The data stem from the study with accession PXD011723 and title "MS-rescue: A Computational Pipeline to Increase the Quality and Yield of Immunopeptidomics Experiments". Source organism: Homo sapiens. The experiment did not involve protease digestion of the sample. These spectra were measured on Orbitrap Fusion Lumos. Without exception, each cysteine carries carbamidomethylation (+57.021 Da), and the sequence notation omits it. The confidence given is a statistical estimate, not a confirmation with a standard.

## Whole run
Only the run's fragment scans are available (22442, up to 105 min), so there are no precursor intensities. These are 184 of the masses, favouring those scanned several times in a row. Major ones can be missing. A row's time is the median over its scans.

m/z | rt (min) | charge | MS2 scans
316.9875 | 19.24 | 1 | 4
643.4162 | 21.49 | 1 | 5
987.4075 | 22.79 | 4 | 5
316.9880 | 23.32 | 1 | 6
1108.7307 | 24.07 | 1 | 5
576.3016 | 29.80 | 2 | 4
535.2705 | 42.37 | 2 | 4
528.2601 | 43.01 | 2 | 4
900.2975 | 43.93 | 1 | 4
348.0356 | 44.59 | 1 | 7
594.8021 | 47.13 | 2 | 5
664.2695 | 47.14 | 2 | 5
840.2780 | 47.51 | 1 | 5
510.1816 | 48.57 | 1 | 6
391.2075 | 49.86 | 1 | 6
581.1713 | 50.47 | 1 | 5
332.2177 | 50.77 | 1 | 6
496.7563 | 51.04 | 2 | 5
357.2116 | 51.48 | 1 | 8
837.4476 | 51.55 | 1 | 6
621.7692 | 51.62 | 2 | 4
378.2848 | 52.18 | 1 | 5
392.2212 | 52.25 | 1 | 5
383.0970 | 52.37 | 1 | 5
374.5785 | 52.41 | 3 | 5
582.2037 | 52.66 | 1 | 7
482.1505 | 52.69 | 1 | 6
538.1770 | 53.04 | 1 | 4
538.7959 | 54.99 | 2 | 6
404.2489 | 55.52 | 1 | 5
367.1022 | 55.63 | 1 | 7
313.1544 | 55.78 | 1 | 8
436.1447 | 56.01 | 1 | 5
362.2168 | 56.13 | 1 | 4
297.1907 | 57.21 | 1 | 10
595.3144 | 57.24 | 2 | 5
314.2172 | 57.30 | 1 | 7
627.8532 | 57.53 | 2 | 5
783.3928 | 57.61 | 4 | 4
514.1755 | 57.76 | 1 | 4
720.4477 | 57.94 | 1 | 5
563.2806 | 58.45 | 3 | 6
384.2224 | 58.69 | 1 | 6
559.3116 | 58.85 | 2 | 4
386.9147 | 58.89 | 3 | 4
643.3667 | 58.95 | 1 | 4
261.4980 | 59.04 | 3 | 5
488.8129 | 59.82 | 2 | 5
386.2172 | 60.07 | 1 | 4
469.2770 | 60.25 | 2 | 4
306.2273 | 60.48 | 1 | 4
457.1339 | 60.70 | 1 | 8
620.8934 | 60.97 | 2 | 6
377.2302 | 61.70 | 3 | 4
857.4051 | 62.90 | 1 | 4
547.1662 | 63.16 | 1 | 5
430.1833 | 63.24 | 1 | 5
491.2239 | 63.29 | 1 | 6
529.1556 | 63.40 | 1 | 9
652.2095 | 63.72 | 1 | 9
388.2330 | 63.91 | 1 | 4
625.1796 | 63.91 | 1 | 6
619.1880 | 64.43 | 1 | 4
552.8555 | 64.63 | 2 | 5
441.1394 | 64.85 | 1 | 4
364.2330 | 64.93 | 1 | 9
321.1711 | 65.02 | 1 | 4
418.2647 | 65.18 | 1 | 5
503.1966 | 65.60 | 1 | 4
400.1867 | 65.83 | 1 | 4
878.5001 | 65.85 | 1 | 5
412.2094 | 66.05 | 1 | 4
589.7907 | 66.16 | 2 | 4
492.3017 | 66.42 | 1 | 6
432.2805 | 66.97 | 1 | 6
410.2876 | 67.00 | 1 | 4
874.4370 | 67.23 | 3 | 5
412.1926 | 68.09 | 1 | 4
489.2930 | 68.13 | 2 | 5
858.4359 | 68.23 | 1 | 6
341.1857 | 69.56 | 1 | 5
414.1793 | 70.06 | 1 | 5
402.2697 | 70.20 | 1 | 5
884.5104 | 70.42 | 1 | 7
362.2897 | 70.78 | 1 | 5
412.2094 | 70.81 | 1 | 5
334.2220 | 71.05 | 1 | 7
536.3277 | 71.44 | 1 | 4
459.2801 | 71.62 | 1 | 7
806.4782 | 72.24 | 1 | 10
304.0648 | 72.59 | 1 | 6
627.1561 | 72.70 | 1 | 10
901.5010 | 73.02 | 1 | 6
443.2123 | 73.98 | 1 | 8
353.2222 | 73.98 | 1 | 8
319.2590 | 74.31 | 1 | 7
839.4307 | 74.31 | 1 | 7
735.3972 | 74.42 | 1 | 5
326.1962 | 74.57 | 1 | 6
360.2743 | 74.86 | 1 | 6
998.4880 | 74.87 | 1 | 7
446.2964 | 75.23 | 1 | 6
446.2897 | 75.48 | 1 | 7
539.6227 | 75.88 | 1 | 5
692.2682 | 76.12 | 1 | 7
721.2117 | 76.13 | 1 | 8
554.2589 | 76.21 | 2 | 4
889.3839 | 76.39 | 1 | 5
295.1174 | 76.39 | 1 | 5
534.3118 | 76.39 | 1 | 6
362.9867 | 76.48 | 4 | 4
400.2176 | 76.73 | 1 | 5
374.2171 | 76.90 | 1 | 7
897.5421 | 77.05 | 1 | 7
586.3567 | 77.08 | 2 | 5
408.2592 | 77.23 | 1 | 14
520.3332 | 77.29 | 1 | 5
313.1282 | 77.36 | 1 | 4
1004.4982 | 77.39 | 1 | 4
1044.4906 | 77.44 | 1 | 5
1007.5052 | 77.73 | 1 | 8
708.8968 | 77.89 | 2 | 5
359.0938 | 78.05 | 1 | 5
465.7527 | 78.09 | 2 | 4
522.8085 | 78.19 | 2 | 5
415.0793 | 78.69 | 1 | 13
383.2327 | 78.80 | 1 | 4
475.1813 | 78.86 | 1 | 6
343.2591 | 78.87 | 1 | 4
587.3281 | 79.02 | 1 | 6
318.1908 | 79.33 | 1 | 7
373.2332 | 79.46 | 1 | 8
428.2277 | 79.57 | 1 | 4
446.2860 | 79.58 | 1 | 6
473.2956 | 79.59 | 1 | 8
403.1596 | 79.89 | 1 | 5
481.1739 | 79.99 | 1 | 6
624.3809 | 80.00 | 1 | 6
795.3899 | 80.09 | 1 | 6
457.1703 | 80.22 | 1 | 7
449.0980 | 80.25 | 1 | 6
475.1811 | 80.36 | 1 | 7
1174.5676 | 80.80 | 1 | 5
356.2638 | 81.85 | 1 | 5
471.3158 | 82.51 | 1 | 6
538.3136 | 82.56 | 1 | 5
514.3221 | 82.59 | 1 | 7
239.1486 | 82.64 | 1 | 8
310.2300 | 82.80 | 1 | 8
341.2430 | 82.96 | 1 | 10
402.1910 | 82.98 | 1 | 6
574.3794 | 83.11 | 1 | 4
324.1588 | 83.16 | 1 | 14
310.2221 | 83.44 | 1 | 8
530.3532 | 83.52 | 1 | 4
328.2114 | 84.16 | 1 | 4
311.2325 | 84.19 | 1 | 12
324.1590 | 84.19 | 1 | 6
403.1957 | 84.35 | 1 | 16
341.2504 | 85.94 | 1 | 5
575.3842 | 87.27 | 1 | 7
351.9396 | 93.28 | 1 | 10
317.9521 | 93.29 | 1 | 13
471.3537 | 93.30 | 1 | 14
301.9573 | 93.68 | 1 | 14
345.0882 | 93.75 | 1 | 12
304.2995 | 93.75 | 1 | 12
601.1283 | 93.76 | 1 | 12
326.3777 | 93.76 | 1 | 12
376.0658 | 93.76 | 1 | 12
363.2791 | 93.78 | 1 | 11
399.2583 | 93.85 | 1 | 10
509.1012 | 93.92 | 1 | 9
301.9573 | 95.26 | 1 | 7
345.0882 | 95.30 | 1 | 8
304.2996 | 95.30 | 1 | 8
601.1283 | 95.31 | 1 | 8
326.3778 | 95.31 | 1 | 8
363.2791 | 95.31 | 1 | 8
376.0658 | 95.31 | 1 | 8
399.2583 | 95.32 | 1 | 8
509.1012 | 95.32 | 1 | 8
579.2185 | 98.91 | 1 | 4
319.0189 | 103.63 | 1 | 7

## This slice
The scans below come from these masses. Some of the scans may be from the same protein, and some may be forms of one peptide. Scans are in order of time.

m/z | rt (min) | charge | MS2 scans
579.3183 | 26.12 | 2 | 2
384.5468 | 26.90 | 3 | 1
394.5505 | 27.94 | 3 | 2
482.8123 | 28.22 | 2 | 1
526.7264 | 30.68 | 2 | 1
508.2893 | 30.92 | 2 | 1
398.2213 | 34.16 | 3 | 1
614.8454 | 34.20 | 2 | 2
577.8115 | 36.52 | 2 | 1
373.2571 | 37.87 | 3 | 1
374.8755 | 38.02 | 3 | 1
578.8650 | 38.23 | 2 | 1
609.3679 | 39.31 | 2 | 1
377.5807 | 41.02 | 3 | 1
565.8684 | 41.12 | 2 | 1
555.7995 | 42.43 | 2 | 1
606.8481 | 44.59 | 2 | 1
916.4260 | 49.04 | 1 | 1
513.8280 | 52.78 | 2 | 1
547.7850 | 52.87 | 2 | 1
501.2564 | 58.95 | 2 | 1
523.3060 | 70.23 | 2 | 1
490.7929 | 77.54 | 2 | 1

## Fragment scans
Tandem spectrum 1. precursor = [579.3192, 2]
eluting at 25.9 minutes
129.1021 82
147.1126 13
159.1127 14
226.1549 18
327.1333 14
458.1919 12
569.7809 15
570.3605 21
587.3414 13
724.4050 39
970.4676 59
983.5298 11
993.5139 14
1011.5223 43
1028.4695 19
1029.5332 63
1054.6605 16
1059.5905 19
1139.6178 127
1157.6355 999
Assignments:
147.1126  y1+
724.4050  b5+
1011.5223  b8+
129.1021  y1-H2O+
983.5298  y8-H2O+
993.5139  b8-H2O+
1157.6355  precursor+
Possible identities: {"RLYKYGTEK": "90%"}
From: Partitioning defective 6 homolog beta (PARD6B, Q9BYG5)

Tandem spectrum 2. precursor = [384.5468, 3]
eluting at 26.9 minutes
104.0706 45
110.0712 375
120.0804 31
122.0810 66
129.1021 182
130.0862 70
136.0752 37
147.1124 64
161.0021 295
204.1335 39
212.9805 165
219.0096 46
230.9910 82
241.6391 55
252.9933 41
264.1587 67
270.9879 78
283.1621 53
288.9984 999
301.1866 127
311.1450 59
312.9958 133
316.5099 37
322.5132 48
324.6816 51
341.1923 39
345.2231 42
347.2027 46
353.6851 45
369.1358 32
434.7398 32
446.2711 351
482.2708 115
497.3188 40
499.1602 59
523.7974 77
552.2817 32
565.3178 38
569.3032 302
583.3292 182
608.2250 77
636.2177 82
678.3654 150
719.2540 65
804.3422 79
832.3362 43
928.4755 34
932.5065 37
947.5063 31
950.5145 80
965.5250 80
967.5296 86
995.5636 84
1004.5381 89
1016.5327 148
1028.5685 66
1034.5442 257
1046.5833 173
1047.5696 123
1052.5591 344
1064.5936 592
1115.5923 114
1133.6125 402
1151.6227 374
Assignments:
345.2231  y3+
446.2711  y4+
583.3292  y5+
1064.5936  y9+
341.1923  b3+
569.3032  b5+
353.6851  b6++
1034.5442  b9+
565.3178  y5-H2O+
283.1621  y5-H2O++
950.5145  y8-NH3+
1046.5833  y9-H2O+
1047.5696  y9-NH3+
523.7974  y9-H2O++
552.2817  b5-NH3+
1016.5327  b9-H2O+
1151.6227  precursor+
482.2708  PRLD internal
110.0712  imm H
Possible identities: {"SPRLDHTRAV": "99%"}
From: Clathrin heavy chain 1 (CLTC, Q00610)

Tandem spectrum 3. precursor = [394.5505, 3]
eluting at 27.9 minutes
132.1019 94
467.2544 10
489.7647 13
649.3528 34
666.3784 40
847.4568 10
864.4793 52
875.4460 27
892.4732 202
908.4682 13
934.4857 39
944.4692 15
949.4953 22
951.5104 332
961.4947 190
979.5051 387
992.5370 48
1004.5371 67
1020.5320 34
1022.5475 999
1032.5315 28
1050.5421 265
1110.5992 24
Assignments:
132.1019  y1+
1110.5992  y10+
666.3784  b6+
892.4732  b8+
979.5051  b9+
1050.5421  b10+
649.3528  b6-NH3+
875.4460  b8-NH3+
961.4947  b9-H2O+
1032.5315  b10-H2O+
864.4793  a8+
951.5104  a9+
1022.5475  a10+
Possible identities: {"APRGQRPESAL": "99%"}
From: Proteasome subunit beta type-8 (PSMB8, P28062)

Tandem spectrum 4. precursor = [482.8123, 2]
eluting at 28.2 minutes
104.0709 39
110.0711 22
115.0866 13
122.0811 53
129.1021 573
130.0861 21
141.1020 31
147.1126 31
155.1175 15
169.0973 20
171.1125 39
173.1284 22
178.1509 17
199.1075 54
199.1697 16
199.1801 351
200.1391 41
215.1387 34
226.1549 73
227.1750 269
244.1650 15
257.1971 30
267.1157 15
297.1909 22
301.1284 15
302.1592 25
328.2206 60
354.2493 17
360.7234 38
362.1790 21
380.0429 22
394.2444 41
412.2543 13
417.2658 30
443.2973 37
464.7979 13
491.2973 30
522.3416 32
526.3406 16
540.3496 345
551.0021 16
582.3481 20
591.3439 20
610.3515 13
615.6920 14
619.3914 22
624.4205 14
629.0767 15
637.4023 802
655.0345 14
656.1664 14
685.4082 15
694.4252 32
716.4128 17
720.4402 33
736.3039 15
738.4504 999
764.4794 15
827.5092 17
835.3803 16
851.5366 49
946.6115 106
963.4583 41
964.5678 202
Assignments:
147.1126  y1+
443.2973  y4+
540.3496  y5+
637.4023  y6+
738.4504  y7+
851.5366  y8+
227.1750  b2+
328.2206  b3+
129.1021  y1-H2O+
130.0861  y1-NH3+
257.1971  y2-H2O+
720.4402  y7-H2O+
360.7234  y7-H2O++
417.2658  y8-H2O++
199.1801  a2+
141.1020  PA-CO internal
169.0973  PA internal
171.1125  TP-CO internal
199.1075  TP internal
200.1391  AK internal
215.1387  IT internal
297.1909  PAK internal
394.2444  PPAK internal
491.2973  PPPAK internal
Possible identities: {"IITPPPAKK": "98%"}
From: Core histone macro-H2A.1 (MACROH2A1, O75367)

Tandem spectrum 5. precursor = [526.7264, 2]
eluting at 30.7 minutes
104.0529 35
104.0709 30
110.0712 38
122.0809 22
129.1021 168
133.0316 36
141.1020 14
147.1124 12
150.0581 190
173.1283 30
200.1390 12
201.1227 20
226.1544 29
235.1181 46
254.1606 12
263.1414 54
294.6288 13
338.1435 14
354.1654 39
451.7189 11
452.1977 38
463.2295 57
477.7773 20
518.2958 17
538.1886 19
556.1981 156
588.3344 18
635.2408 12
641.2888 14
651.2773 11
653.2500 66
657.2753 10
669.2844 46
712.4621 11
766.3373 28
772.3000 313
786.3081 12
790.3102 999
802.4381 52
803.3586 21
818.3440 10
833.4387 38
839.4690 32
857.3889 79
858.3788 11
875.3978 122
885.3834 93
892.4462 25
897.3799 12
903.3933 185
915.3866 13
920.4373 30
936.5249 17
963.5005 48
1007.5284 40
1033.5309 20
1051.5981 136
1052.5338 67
Assignments:
150.0581  y1+
263.1414  y2+
915.3866  y8+
235.1181  b2+
294.6288  b5++
338.1435  b6++
790.3102  b7+
903.3933  b8+
452.1977  b8++
897.3799  y8-H2O+
354.1654  b3-H2O+
657.2753  b6-H2O+
772.3000  b7-H2O+
885.3834  b8-H2O+
875.3978  a8+
653.2500  PHTDSD internal
104.0529  imm M
110.0712  imm H
Possible identities: {"HPHTDSDLM": "99%"}
From: Lymphoid enhancer-binding factor 1 (LEF1, Q9UJU2)

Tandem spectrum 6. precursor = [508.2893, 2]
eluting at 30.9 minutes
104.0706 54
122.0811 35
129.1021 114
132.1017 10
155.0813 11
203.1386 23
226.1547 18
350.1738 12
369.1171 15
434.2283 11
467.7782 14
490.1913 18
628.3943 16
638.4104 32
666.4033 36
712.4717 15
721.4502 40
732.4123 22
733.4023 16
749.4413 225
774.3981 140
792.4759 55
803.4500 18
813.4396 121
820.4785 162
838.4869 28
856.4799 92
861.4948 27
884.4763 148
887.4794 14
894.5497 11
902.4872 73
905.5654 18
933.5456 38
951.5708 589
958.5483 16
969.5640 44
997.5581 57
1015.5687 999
Assignments:
132.1017  y1+
203.1386  y2+
350.1738  y3+
733.4023  y6+
861.4948  y7+
958.5483  y8+
155.0813  b2+
666.4033  b6+
813.4396  b7+
884.4763  b8+
894.5497  y8-CH4SO+
749.4413  b7-CH4SO+
820.4785  b8-CH4SO+
434.2283  b8-NH3++
638.4104  a6+
856.4799  a8+
1015.5687  precursor+
Possible identities: {"GPKRNLM(ox)AL": "90%"}
From: Synaptic vesicle membrane protein VAT-1 homolog (VAT1, Q99536)

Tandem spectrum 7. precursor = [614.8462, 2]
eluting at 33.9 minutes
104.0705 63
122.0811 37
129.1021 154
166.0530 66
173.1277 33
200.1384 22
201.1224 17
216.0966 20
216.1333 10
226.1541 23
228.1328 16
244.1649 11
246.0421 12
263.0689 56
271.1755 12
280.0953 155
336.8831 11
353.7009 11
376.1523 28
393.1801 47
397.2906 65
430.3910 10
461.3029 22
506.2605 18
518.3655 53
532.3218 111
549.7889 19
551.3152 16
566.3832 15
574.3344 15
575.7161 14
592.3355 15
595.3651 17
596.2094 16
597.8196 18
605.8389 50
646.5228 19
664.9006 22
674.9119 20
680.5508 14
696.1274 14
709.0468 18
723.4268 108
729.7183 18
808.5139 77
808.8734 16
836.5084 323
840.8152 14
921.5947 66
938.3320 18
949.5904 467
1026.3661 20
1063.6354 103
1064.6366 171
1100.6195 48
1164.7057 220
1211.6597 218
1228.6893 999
Assignments:
166.0530  y1+
280.0953  y2+
393.1801  y3+
506.2605  y4+
226.1541  b2+
595.3651  b5+
723.4268  b6+
836.5084  b7+
949.5904  b8+
1063.6354  b9+
532.3218  b9++
216.0966  y2-CH4SO+
263.0689  y2-NH3+
376.1523  y3-NH3+
353.7009  b6-NH3++
808.5139  a7+
921.5947  a8+
605.8389  precursor-H2O++
Possible identities: {"KPRNVQILNM(ox)": "99%"}
From: Mitochondrial import inner membrane translocase subunit Tim23 (TIMM23, O14925)

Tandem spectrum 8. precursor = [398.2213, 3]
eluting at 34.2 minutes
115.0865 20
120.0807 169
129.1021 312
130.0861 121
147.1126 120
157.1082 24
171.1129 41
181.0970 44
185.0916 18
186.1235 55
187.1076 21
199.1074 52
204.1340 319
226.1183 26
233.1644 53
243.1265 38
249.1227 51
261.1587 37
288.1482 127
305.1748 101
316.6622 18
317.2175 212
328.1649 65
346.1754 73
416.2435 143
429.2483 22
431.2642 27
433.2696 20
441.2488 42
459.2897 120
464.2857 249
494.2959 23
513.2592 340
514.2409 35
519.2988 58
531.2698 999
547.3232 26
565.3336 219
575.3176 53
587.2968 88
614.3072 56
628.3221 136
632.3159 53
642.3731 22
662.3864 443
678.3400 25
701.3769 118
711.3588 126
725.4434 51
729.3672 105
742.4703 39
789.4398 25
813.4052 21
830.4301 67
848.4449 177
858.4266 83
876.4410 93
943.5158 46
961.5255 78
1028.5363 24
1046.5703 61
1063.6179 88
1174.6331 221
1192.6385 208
Assignments:
147.1126  y1+
204.1340  y2+
317.2175  y3+
464.2857  y4+
565.3336  y5+
662.3864  y6+
288.1482  b2+
416.2435  b3+
531.2698  b4+
628.3221  b5+
729.3672  b6+
876.4410  b7+
129.1021  y1-H2O+
130.0861  y1-NH3+
186.1235  y2-H2O+
187.1076  y2-NH3+
547.3232  y5-H2O+
513.2592  b4-H2O+
514.2409  b4-NH3+
711.3588  b6-H2O+
858.4266  b7-H2O+
1028.5363  b9-H2O+
701.3769  a6+
848.4449  a7+
171.1129  LG internal
181.0970  PT-H2O internal
199.1074  PT internal
233.1644  FL-CO internal
249.1227  TF internal
261.1587  FL internal
328.1649  PTF-H2O internal
346.1754  PTF internal
120.0807  imm F
Possible identities: {"RMKDPTFLGK": "99%"}
From: Protein TASOR 2 (TASOR2, Q5VWN6)

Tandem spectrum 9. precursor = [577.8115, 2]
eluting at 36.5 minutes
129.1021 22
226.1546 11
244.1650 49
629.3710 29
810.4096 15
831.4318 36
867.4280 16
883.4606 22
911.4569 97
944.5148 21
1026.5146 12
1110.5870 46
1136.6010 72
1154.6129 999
Assignments:
244.1650  y2+
629.3710  y5+
831.4318  y7+
944.5148  y8+
810.4096  b7+
911.4569  b8+
129.1021  y1-H2O+
226.1546  y2-H2O+
883.4606  a8+
1154.6129  precursor+
Possible identities: {"(pyro)-QVISDRQTPK": "99%"}
From: Nucleoporin NUP35 (NUP35, Q8NFH5)

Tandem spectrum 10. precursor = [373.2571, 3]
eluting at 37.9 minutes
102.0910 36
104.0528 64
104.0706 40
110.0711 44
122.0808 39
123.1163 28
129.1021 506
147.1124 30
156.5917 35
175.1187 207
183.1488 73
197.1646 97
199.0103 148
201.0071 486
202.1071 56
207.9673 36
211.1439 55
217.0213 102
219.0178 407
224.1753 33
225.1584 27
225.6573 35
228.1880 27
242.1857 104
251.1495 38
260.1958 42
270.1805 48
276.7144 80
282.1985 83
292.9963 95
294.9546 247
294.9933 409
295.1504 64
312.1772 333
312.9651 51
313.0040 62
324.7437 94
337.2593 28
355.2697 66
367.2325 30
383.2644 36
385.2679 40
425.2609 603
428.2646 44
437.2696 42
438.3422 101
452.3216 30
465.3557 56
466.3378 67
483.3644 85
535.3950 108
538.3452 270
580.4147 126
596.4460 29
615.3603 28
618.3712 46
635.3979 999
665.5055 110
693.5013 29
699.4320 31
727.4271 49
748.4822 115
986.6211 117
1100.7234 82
Assignments:
175.1187  y1+
312.1772  y2+
156.5917  y2++
425.2609  y3+
538.3452  y4+
635.3979  y5+
748.4822  y6+
242.1857  b2+
483.3644  b4+
580.4147  b5+
693.5013  b6+
295.1504  y2-NH3+
618.3712  y5-NH3+
224.1753  b2-H2O+
225.1584  b2-NH3+
465.3557  b4-H2O+
466.3378  b4-NH3+
282.1985  b5-NH3++
665.5055  a6+
183.1488  IP-CO internal
211.1439  IP internal
251.1495  IH internal
355.2697  LKI internal
452.3216  LKIP internal
110.0711  imm H
Possible identities: {"KLKIPLIHR": "99%"}
From: Lysosomal acid glucosylceramidase (GBA1, P04062)

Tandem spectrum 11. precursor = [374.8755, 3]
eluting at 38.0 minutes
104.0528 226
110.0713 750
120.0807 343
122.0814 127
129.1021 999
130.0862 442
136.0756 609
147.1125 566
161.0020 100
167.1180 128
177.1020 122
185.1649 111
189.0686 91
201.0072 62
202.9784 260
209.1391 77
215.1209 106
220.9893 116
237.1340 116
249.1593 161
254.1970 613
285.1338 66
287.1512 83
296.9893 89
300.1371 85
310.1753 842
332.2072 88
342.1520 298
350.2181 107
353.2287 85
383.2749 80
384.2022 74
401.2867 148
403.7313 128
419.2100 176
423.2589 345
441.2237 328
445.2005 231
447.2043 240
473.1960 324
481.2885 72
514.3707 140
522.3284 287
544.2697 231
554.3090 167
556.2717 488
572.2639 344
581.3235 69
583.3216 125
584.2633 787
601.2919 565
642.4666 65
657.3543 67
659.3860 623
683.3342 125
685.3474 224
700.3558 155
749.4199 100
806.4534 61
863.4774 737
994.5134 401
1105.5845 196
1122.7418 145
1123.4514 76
Assignments:
147.1125  y1+
310.1753  y2+
423.2589  y3+
522.3284  y4+
659.3860  y5+
806.4534  y6+
403.7313  y6++
863.4774  y7+
994.5134  y8+
601.2919  b5+
700.3558  b6+
129.1021  y1-H2O+
130.0862  y1-NH3+
300.1371  b3-NH3+
447.2043  b4-NH3+
584.2633  b5-NH3+
683.3342  b6-NH3+
189.0686  MG internal
209.1391  HV-CO internal
237.1340  HV internal
285.1338  FH internal
350.2181  HVI internal
384.2022  FHV internal
441.2237  GFHV internal
473.1960  MGFH internal
104.0528  imm M
110.0713  imm H
120.0807  imm F
136.0756  imm Y
Possible identities: {"KMGFHVIYK": "99%"}
From: Histone-lysine N-methyltransferase SETDB1 (SETDB1, Q15047)

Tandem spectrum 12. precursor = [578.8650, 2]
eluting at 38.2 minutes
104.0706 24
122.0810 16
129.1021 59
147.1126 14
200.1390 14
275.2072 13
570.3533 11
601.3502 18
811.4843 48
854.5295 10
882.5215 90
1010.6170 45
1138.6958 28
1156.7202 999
Assignments:
147.1126  y1+
275.2072  y2+
601.3502  b5+
811.4843  b7+
882.5215  b8+
1010.6170  b9+
129.1021  y1-H2O+
854.5295  a8+
570.3533  precursor-NH3++
1156.7202  precursor+
Possible identities: {"RLMSLPIAKK": "90%"}
From: Bombesin receptor-activated protein C6orf89 (C6orf89, Q6UWU4)

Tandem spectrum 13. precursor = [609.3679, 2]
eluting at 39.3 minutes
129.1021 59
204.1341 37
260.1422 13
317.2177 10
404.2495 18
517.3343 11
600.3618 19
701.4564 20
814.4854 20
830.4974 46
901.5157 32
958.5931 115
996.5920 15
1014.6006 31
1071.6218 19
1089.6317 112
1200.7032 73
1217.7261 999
Assignments:
204.1341  y2+
317.2177  y3+
404.2495  y4+
517.3343  y5+
701.4564  y7+
830.4974  y8+
958.5931  y9+
1089.6317  y10+
260.1422  b2+
814.4854  b7+
901.5157  b8+
1014.6006  b9+
1071.6218  b10+
129.1021  y1-H2O+
996.5920  b9-H2O+
600.3618  precursor-H2O++
1217.7261  precursor+
Possible identities: {"KMKEALLSIGK": "99%"}
From: Protein FAM136A (FAM136A, Q96C01)

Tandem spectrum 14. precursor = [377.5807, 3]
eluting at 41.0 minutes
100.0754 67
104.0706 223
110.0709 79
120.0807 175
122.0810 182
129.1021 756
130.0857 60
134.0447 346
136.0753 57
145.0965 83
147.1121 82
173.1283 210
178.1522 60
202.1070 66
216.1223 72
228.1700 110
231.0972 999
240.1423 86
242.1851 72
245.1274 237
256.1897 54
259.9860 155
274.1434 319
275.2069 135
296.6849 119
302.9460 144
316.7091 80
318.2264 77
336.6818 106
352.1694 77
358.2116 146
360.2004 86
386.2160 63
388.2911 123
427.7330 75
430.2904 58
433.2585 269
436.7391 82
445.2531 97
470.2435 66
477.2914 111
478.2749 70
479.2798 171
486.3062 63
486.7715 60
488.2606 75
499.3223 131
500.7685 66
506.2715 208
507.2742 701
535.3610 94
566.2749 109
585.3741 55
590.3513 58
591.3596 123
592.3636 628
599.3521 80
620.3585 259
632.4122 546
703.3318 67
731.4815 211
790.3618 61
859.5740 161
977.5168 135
Assignments:
147.1121  y1+
275.2069  y2+
388.2911  y3+
535.3610  y4+
632.4122  y5+
316.7091  y5++
731.4815  y6+
859.5740  y7+
430.2904  y7++
499.3223  b5+
129.1021  y1-H2O+
130.0857  y1-NH3+
145.0965  a2+
120.0807  imm F
Possible identities: {"ATVKVPFLKK": "99%"}
From: PHD finger protein 11 (PHF11, Q9UIL8)

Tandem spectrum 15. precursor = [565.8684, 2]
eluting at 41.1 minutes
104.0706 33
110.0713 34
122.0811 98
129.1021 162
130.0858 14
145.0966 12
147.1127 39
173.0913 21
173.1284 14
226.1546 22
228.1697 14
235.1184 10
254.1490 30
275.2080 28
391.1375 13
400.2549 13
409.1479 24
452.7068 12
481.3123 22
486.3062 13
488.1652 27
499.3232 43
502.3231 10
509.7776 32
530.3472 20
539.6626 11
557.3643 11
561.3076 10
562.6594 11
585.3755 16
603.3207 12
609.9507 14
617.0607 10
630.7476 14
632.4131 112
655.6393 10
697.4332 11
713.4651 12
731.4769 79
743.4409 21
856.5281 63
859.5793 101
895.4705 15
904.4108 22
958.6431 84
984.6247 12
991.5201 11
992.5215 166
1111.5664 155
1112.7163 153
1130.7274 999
Same neutral mass as scan 14, at another charge and at about the same time. Recurring here: scan 14's b5+, y1+, y2+, y5+, y6+ and y7+.
Assignments:
147.1127  y1+
275.2080  y2+
632.4131  y5+
731.4769  y6+
859.5793  y7+
958.6431  y8+
530.3472  y9++
173.0913  b2+
400.2549  b4+
499.3232  b5+
743.4409  b7+
856.5281  b8+
984.6247  b9+
129.1021  y1-H2O+
130.0858  y1-NH3+
254.1490  b3-H2O+
481.3123  b5-H2O+
145.0966  a2+
1130.7274  precursor+
486.3062  PFLK internal
Possible identities: {"ATVKVPFLKK": "99%"}
From: PHD finger protein 11 (PHF11, Q9UIL8)

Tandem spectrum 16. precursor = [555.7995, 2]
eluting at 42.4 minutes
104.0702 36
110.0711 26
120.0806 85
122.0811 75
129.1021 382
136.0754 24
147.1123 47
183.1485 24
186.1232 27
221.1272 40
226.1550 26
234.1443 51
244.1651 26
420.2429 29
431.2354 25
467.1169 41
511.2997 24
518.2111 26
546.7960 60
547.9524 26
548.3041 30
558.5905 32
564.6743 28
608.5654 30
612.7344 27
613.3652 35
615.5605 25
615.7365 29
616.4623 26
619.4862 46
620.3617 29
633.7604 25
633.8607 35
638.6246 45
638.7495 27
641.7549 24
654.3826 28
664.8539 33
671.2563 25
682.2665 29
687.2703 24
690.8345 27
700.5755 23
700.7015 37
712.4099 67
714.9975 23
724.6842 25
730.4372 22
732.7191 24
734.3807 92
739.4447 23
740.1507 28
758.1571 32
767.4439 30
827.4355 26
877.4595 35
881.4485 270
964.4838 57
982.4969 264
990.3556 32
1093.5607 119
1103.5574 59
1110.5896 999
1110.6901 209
Assignments:
147.1123  y1+
234.1443  y2+
420.2429  y4+
548.3041  y5+
734.3807  y6+
881.4485  y7+
982.4969  y8+
877.4595  b7+
964.4838  b8+
129.1021  y1-H2O+
546.7960  precursor-H2O++
1110.5896  precursor+
120.0806  imm F
Possible identities: {"KTFWQSVSK": "99%"}
From: F-box only protein 4 (FBXO4, Q9UKT5)

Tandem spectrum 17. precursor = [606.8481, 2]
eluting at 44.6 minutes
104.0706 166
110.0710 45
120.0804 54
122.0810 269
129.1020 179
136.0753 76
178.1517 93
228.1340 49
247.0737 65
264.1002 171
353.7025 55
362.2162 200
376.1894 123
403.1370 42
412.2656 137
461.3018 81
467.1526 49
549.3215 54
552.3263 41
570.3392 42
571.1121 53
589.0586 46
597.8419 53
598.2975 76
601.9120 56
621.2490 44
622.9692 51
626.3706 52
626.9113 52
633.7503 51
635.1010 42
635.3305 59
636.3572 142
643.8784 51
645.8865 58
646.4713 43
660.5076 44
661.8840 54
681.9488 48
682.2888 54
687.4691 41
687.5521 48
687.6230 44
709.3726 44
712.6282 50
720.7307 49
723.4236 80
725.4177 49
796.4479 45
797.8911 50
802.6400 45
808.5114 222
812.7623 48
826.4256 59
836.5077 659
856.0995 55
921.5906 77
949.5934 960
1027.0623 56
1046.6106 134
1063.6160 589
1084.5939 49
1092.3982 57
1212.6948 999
Relative to scan 7, this peptide measures about 16.00 Da lighter. The peaks in common include scan 7's b6+, b7+ and b8+. Shifted by that mass: scan 7's y2+ to 264.1002.
Assignments:
264.1002  y2+
1084.5939  y9+
723.4236  b6+
362.2162  b6++
836.5077  b7+
949.5934  b8+
247.0737  y2-NH3+
353.7025  b6-NH3++
1046.6106  b9-NH3+
808.5114  a7+
921.5906  a8+
597.8419  precursor-H2O++
Possible identities: {"KPRNVQILNM": "99%"}
From: Mitochondrial import inner membrane translocase subunit Tim23 (TIMM23, O14925)

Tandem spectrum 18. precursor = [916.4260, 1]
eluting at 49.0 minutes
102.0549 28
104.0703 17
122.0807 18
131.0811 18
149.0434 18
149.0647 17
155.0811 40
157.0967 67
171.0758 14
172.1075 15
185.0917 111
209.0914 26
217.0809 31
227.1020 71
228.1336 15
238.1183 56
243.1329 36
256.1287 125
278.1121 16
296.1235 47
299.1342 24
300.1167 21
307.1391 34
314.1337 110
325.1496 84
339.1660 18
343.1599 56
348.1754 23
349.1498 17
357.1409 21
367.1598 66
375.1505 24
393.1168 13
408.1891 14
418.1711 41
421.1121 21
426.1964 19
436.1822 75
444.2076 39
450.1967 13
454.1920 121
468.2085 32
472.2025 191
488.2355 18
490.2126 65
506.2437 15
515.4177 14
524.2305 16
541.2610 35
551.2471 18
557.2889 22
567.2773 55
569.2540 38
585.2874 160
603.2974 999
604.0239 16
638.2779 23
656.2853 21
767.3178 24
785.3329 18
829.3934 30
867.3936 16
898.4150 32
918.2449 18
Assignments:
348.1754  y3+
506.2437  y5+
603.2974  y6+
829.3934  y8+
185.0917  b2+
314.1337  b3+
468.2085  b5+
569.2540  b6+
656.2853  b7+
785.3329  b8+
243.1329  y2-H2O+
488.2355  y5-H2O+
585.2874  y6-H2O+
450.1967  b5-H2O+
551.2471  b6-H2O+
638.2779  b7-H2O+
767.3178  b8-H2O+
157.0967  a2+
541.2610  a6+
898.4150  precursor-H2O+
155.0811  PG internal
209.0914  PE-H2O internal
217.0809  SE internal
227.1020  PE internal
238.1183  PGT-H2O internal
256.1287  PGT internal
343.1599  PGTS internal
375.1505  GTSE internal
472.2025  PGTSE internal
102.0549  imm E
Possible identities: {"SPEPGTSEL": "99%"}
From: B-cell lymphoma/leukemia 11B (BCL11B, Q9C0K0)

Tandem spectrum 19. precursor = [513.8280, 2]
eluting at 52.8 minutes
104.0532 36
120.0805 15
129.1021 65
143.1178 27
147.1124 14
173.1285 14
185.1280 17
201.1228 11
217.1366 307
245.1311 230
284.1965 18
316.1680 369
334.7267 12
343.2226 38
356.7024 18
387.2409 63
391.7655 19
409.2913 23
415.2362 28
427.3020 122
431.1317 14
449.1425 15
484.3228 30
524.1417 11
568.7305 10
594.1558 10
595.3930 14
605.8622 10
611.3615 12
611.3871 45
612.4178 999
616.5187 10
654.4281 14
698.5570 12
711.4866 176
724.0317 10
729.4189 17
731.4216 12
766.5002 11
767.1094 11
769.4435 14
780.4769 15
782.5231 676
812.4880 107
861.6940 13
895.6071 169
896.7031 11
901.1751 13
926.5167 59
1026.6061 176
Assignments:
147.1124  y1+
612.4178  y5+
711.4866  y6+
782.5231  y7+
391.7655  y7++
895.6071  y8+
245.1311  b2+
316.1680  b3+
415.2362  b4+
611.3615  b6+
129.1021  y1-H2O+
595.3930  y5-NH3+
217.1366  a2+
387.2409  a4+
185.1280  LA internal
284.1965  LAV internal
104.0532  imm M
Possible identities: {"MLAVPVRLK": "99%"}
From: Putative uncharacterized protein ZNF436-AS1 (ZNF436-AS1, Q8NC38)

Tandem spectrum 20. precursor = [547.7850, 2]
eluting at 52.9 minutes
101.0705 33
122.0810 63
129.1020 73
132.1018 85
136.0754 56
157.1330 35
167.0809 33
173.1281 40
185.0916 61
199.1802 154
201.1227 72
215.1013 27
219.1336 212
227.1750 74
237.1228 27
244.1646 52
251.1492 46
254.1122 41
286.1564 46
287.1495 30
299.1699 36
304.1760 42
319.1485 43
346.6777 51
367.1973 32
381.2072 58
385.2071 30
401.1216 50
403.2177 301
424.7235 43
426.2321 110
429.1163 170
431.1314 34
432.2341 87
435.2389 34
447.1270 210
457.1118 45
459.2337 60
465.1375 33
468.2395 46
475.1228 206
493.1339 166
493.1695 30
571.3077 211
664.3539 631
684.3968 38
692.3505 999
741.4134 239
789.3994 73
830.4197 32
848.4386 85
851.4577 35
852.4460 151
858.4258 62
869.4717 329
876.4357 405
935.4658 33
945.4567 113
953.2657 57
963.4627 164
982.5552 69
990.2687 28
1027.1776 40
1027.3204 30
Assignments:
132.1018  y1+
219.1336  y2+
403.2177  y4+
304.1760  b2+
432.2341  b3+
692.3505  b5+
346.6777  b5++
789.3994  b6+
876.4357  b7+
963.4627  b8+
201.1227  y2-H2O+
385.2071  y4-H2O+
287.1495  b2-NH3+
858.4258  b7-H2O+
945.4567  b8-H2O+
664.3539  a5+
848.4386  a7+
935.4658  a8+
101.0705  imm Q
136.0754  imm Y
Possible identities: {"FRQPYPSSL": "99%"}
From: Lymphoid enhancer-binding factor 1 (LEF1, Q9UJU2)

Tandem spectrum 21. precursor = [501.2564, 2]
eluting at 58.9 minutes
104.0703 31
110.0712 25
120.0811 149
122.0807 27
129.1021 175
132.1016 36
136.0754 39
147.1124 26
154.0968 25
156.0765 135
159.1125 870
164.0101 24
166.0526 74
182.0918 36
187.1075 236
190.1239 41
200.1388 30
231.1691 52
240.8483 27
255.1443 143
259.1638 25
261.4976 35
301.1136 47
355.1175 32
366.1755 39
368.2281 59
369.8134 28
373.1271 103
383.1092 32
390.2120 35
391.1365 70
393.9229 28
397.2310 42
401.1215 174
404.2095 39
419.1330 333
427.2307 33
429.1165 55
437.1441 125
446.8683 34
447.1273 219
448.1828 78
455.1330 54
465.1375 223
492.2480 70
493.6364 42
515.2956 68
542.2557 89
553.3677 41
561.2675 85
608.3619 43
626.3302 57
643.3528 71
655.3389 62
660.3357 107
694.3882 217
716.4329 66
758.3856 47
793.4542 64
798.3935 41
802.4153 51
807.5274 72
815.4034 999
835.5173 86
Assignments:
156.0765  y1+
255.1443  y2+
368.2281  y3+
515.2956  y4+
643.3528  y5+
758.3856  y6+
815.4034  y7+
187.1075  b2+
626.3302  y5-NH3+
159.1125  a2+
492.2480  precursor-H2O++
301.1136  GDQ internal
448.1828  GDQF internal
110.0712  imm H
120.0811  imm F
Possible identities: {"SVGDQFLVH": "99%"}
From: Protein THEMIS (THEMIS, Q8N1K5)

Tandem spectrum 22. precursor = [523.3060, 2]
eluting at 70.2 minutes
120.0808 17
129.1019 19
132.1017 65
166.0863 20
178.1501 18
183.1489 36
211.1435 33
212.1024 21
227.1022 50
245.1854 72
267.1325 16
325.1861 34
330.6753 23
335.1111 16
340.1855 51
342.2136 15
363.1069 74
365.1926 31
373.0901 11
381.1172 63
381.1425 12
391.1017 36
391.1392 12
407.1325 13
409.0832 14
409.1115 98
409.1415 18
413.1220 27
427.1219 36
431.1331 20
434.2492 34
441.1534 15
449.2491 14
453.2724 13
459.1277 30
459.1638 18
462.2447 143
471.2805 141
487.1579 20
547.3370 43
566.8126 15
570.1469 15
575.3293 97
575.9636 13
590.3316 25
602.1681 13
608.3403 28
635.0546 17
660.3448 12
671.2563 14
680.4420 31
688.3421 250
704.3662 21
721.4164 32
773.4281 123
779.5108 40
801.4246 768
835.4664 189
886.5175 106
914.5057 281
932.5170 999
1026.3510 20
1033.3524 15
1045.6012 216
Assignments:
132.1017  y1+
245.1854  y2+
471.2805  y4+
608.3403  y5+
721.4164  y6+
835.4664  y7+
932.5170  y8+
211.1435  b2+
325.1861  b3+
575.3293  b5+
801.4246  b7+
914.5057  b8+
453.2724  y4-H2O+
590.3316  y5-H2O+
449.2491  b8-NH3++
183.1489  a2+
547.3370  a5+
773.4281  a7+
886.5175  a8+
1045.6012  precursor+
212.1024  PN internal
227.1022  PE internal
340.1855  PEL internal
365.1926  NIH internal
462.2447  PNIH internal
688.3421  PNIHPE internal
Possible identities: {"LPNIHPELL": "99%"}
From: Core histone macro-H2A.1 (MACROH2A1, O75367)

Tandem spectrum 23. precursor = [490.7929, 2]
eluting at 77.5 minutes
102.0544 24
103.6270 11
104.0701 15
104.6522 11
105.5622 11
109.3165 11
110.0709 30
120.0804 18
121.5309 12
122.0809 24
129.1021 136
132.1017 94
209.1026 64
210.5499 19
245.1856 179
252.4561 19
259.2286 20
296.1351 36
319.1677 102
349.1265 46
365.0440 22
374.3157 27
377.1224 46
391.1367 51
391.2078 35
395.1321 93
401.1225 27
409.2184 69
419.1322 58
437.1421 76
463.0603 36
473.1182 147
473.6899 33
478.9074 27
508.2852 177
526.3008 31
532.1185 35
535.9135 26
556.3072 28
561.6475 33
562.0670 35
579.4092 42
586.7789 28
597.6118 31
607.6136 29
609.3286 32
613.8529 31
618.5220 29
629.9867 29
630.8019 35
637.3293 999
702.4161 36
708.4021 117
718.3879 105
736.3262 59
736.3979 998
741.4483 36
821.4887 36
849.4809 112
Assignments:
132.1017  y1+
245.1856  y2+
209.1026  b2+
296.1351  b3+
409.2184  b4+
508.2852  b5+
637.3293  b6+
319.1677  b6++
736.3979  b7+
849.4809  b8+
391.2078  b4-H2O+
718.3879  b7-H2O+
708.4021  a7+
821.4887  a8+
102.0544  imm E
110.0709  imm H
Possible identities: {"HASIVEVLL": "99%"}
From: GA-binding protein subunit beta-1 (GABPB1, Q06547)

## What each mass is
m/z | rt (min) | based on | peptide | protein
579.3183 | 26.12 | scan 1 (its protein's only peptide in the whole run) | RLYKYGTEK | PARD6B (rests on one peptide)
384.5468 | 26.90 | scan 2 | SPRLDHTRAV | CLTC
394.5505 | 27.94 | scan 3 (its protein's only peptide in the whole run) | APRGQRPESAL | PSMB8 (rests on one peptide)
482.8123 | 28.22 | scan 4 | IITPPPAKK | MACROH2A1
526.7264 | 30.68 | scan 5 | HPHTDSDLM | LEF1
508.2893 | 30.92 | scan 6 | GPKRNLM(ox)AL | VAT1
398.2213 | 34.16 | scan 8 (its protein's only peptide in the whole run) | RMKDPTFLGK | TASOR2 (rests on one peptide)
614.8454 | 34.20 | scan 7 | KPRNVQILNM(ox) | TIMM23
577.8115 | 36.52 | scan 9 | (pyro)-QVISDRQTPK | NUP35
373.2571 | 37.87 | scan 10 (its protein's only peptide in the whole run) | KLKIPLIHR | GBA1 (rests on one peptide)
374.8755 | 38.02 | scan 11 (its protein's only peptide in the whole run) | KMGFHVIYK | SETDB1 (rests on one peptide)
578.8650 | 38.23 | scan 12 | RLMSLPIAKK | C6orf89
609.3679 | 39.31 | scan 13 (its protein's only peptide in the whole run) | KMKEALLSIGK | FAM136A (rests on one peptide)
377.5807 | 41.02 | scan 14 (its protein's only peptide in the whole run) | ATVKVPFLKK | PHF11 (rests on one peptide)
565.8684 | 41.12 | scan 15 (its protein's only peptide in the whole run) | ATVKVPFLKK | PHF11 (rests on one peptide)
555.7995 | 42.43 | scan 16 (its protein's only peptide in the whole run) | KTFWQSVSK | FBXO4 (rests on one peptide)
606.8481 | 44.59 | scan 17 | KPRNVQILNM | TIMM23
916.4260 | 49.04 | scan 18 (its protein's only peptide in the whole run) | SPEPGTSEL | BCL11B (rests on one peptide)
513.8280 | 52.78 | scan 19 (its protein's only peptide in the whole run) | MLAVPVRLK | ZNF436-AS1 (rests on one peptide)
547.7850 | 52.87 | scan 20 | FRQPYPSSL | LEF1
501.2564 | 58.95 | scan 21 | SVGDQFLVH | THEMIS
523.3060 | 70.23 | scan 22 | LPNIHPELL | MACROH2A1
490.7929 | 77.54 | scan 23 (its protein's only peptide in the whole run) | HASIVEVLL | GABPB1 (rests on one peptide)

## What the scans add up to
- Scans 4 and 22: 2 peptides of Core histone macro-H2A.1 (MACROH2A1, O75367). These scans cover residues 106-114 and 127-135 of its 369 residues.
- Scans 5 and 20: 2 peptides of Lymphoid enhancer-binding factor 1 (LEF1, Q9UJU2). These scans cover residues 225-233 and 272-280 of its 399 residues.